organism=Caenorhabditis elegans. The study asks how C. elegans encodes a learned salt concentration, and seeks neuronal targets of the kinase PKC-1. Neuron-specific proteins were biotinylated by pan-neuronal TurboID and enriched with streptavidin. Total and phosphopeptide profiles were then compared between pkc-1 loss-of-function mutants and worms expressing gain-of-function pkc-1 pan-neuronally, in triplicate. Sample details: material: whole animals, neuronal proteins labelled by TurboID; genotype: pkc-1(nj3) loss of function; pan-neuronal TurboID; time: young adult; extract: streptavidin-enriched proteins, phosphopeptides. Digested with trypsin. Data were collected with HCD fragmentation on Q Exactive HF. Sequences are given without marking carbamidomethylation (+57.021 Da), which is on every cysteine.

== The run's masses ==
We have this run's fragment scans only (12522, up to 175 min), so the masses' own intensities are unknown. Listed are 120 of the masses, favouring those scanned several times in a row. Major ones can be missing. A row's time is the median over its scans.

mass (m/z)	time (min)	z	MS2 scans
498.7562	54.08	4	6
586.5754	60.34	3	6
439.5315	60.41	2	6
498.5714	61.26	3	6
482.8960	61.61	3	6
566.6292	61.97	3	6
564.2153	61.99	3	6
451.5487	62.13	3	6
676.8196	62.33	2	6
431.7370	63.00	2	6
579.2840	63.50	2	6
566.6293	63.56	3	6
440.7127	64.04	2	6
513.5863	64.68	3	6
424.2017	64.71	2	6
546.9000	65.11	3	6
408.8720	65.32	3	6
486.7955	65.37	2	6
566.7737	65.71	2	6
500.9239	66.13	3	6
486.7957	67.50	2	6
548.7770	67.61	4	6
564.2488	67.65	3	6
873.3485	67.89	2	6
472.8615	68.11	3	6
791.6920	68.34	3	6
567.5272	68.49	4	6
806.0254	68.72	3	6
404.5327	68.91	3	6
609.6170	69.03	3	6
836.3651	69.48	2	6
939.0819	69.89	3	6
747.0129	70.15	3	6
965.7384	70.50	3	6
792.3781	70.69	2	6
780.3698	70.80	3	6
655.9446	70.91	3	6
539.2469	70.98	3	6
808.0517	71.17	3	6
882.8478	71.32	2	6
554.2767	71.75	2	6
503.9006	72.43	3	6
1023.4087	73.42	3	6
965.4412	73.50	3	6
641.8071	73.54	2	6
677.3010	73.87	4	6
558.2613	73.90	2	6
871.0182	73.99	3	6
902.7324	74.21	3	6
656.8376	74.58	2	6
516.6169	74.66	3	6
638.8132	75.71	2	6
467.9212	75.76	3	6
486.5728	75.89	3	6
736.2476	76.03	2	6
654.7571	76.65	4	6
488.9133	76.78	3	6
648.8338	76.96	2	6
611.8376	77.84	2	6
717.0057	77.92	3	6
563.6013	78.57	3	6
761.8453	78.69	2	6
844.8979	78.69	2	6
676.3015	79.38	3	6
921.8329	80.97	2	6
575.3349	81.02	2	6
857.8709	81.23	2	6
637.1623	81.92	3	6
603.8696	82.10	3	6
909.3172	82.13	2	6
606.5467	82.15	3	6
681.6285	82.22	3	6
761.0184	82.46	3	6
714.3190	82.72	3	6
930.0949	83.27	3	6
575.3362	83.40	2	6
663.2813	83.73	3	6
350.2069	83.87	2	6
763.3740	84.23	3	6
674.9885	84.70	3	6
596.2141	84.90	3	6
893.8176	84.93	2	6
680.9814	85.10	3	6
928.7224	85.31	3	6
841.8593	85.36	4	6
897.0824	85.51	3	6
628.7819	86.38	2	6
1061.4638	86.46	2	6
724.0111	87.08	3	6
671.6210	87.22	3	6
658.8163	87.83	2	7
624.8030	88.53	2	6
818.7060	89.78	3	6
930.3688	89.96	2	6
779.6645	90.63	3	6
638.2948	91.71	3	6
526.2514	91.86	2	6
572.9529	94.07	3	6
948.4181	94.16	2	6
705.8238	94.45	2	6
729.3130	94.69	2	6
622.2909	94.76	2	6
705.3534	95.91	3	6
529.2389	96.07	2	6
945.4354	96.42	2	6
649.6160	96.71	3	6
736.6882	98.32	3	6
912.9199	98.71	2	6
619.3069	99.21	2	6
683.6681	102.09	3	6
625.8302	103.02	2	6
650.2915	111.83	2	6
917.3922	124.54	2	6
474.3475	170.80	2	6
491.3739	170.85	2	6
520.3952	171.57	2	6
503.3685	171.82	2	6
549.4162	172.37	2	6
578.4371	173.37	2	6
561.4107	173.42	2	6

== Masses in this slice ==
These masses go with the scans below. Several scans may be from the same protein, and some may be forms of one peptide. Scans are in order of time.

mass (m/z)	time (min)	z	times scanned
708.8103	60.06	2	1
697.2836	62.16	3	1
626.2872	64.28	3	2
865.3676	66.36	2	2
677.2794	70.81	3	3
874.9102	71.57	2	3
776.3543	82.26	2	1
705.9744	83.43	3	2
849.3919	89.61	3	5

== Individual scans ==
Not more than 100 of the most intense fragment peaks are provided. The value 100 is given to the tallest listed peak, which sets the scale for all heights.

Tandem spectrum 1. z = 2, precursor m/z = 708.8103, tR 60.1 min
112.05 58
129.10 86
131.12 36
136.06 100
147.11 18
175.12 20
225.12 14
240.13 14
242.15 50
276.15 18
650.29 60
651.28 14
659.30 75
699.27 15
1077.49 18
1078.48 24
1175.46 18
Candidate sequences: not identified

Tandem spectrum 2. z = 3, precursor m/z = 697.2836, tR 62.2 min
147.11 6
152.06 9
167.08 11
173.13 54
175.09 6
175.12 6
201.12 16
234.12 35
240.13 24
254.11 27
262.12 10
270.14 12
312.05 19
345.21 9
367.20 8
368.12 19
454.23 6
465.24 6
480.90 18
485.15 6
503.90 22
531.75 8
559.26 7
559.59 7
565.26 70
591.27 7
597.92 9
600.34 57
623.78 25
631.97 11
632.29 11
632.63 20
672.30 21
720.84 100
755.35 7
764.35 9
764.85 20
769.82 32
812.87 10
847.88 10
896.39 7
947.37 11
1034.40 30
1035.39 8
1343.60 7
Candidate sequences:
1. SIS(ph)PSPPS(ph)DDEEKEKER | 98%
From: Pre-mRNA-splicing factor SLU7 (sluh-7, Q21278)
Interpreted peaks: a2 = 173.13, y1 = 175.12, b2 = 201.12, b3-H3PO4 = 270.14, b4-H3PO4 = 367.20, b3 = 368.12, b5-H3PO4 = 454.23, y7-H2O++ = 465.24, y8++ = 531.75, y10-H3PO4++ = 623.78, y11-H3PO4++ = 672.30, y12-H3PO4++ = 720.84, y13-H3PO4++ = 764.35, y12++ = 769.82, y14-H3PO4++ = 812.87, y11-H3PO4 = 1343.60

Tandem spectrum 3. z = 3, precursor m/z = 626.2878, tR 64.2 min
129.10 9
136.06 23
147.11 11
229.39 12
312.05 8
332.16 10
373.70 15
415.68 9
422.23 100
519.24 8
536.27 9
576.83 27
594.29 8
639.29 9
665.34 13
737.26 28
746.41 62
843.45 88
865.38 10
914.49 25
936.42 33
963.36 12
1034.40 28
Candidate sequences:
1. DSS(ph)PRNPEAPPIQSSSK | 70%
2. DS(ph)SPRNPEAPPIQSSSK | 20%
Too few site-determining ions to place the modification firmly.
From: Serine/threonine-protein kinase sel-5 (sel-5, G5ECQ3)
Interpreted peaks (best match): y1-H2O = 129.10, y1 = 147.11, y7++ = 373.70, y8++ = 422.23, y5-NH3 = 519.24, y5 = 536.27, b6-H3PO4 = 639.29, internal PRNPEA = 665.34, b6 = 737.26, y7 = 746.41, y8 = 843.45, b8-H3PO4 = 865.38, y9 = 914.49, b9-H3PO4 = 936.42, b8 = 963.36, b9 = 1034.40

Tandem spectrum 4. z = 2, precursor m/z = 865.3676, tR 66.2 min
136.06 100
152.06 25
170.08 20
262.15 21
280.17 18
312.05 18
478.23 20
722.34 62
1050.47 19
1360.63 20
Candidate sequences:
1. TST(ph)PVNEEVSQSESR | 75%
2. TS(ph)TPVNEEVSQSESR | 5%
3. T(ph)STPVNEEVSQSESR | 5%
Too few site-determining ions to place the modification firmly.
From: Twitchin (unc-22, Q23551)
Interpreted peaks (best match): y2 = 262.15, y4 = 478.23, y13-H3PO4++ = 722.34, y9 = 1050.47, y12 = 1360.63

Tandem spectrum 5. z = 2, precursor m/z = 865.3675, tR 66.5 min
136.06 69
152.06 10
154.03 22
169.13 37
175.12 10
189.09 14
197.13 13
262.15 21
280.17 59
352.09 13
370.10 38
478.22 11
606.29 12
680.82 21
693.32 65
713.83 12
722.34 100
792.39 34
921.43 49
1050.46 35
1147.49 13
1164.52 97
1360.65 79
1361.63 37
Candidate sequences:
1. TST(ph)PVNEEVSQSESR | 98%
From: Twitchin (unc-22, Q23551)
Interpreted peaks: internal PV-CO = 169.13, y1 = 175.12, b2 = 189.09, internal PV = 197.13, y2 = 262.15, b3-H2O = 352.09, b3 = 370.10, y4 = 478.22, y12++ = 680.82, y6 = 693.32, y13-H3PO4++ = 722.34, y7 = 792.39, y8 = 921.43, y10-NH3 = 1147.49, y10 = 1164.52, y12 = 1360.65

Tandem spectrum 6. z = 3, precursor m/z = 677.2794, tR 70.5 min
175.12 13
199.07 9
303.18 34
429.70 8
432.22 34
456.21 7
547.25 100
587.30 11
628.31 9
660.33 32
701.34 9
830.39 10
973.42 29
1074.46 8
Candidate sequences:
1. KDETINEEDS(ph)EIDEQR | 99%
From: Serine/threonine-protein kinase sel-5 (sel-5, G5ECQ3)
Interpreted peaks: y1 = 175.12, y2 = 303.18, y7-H3PO4++ = 429.70, y3 = 432.22, b4-H2O = 456.21, y4 = 547.25, b5 = 587.30, y5 = 660.33, b7 = 830.39, y8-H3PO4 = 973.42, b9 = 1074.46

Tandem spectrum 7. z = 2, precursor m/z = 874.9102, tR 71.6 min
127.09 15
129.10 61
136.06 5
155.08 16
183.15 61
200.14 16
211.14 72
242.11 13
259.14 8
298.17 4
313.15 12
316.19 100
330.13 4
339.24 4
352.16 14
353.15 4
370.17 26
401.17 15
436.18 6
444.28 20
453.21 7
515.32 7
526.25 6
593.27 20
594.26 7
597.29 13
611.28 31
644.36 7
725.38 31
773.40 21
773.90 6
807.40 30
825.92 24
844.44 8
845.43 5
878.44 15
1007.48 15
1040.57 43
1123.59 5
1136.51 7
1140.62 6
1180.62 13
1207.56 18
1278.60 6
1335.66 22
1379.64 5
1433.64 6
Candidate sequences:
1. GPSQTGT(ph)PVAEEAKPIS | 98%
From: Uncharacterized protein F13E6.1 (F13E6.1, P55326)
Interpreted peaks: a2 = 127.09, b2 = 155.08, internal PI-CO = 183.15, internal AK = 200.14, internal PI = 211.14, b3 = 242.11, y3-H2O = 298.17, internal PSQ = 313.15, y3 = 316.19, internal AEE = 330.13, internal KPI = 339.24, b4-H2O = 352.16, b4-NH3 = 353.15, b4 = 370.17, internal AEEA = 401.17, y4 = 444.28, b5-H2O = 453.21, y5 = 515.32, internal PVAEE = 526.25, internal PVAEEA = 597.29, y6 = 644.36, y7 = 773.40, b9-H3PO4 = 807.40, precursor-H3PO4++ = 825.92, y8 = 844.44, b10-H3PO4 = 878.44, b11-H3PO4 = 1007.48, y10 = 1040.57, y11-H3PO4 = 1123.59, b12-H3PO4 = 1136.51, y12-H3PO4 = 1180.62, b13-H3PO4 = 1207.56, y12 = 1278.60, b14-H3PO4 = 1335.66, y13 = 1379.64, b14 = 1433.64

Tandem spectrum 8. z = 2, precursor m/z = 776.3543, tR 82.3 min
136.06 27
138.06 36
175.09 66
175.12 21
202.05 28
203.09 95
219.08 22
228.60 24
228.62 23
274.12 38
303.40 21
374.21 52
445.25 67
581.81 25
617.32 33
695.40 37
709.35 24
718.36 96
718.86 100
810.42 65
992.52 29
Candidate sequences:
1. MAASTS(ph)IDHLAGAAR | 75%
2. MAAST(ph)SIDHLAGAAR | 10%
3. MAAS(ph)TSIDHLAGAAR | 10%
Too few site-determining ions to place the modification firmly.
From: Uncharacterized protein F13E6.1 (F13E6.1, P55326)
Interpreted peaks (best match): a2 = 175.09, y1 = 175.12, b2 = 203.09, b3 = 274.12, y4 = 374.21, y5 = 445.25, y7 = 695.40, y8 = 810.42, y10-H3PO4 = 992.52

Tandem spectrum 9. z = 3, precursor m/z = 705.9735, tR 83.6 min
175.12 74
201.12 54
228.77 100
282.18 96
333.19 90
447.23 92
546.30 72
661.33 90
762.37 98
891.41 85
Candidate sequences:
1. VS(ph)LADEGVESGTETDVNASR | 45%
2. VSLADEGVES(ph)GTETDVNASR | 40%
3. VSLADEGVESGT(ph)ETDVNASR | 5%
Too few site-determining ions to place the modification firmly.
From: Protein bicaudal D homolog (bicd-1, V6CJ04)
Interpreted peaks (best match): y1 = 175.12, b3-H3PO4 = 282.18, y3 = 333.19, y4 = 447.23, y5 = 546.30, y6 = 661.33, y7 = 762.37, y8 = 891.41

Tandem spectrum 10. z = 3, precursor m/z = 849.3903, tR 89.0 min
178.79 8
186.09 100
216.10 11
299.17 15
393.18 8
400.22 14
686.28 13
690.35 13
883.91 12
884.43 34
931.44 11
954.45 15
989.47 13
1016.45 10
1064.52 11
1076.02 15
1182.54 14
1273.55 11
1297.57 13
Candidate sequences: no reliable match

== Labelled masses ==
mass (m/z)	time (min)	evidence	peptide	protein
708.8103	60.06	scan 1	unknown	-
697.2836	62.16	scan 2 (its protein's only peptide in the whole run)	SIS(ph)PSPPS(ph)DDEEKEKER	sluh-7 (rests on one peptide)
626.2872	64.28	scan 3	DSS(ph)PRNPEAPPIQSSSK (site uncertain)	sel-5
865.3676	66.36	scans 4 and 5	TST(ph)PVNEEVSQSESR	unc-22
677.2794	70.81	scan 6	KDETINEEDS(ph)EIDEQR	sel-5
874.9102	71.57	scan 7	GPSQTGT(ph)PVAEEAKPIS	F13E6.1
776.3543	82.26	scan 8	MAASTS(ph)IDHLAGAAR (site uncertain)	F13E6.1
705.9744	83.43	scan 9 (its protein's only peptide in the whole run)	VS(ph)LADEGVESGTETDVNASR (site uncertain)	bicd-1 (rests on one peptide)
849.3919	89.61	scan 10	unknown	-

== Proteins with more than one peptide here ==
- Scans 3 and 6: 2 peptides of Serine/threonine-protein kinase sel-5 (sel-5, G5ECQ3). These scans cover residues 358-374 and 685-700 of its 1077 residues.
- Scans 7 and 8: 2 peptides of Uncharacterized protein F13E6.1 (F13E6.1, P55326). These scans cover residues 164-195 of its 195 residues.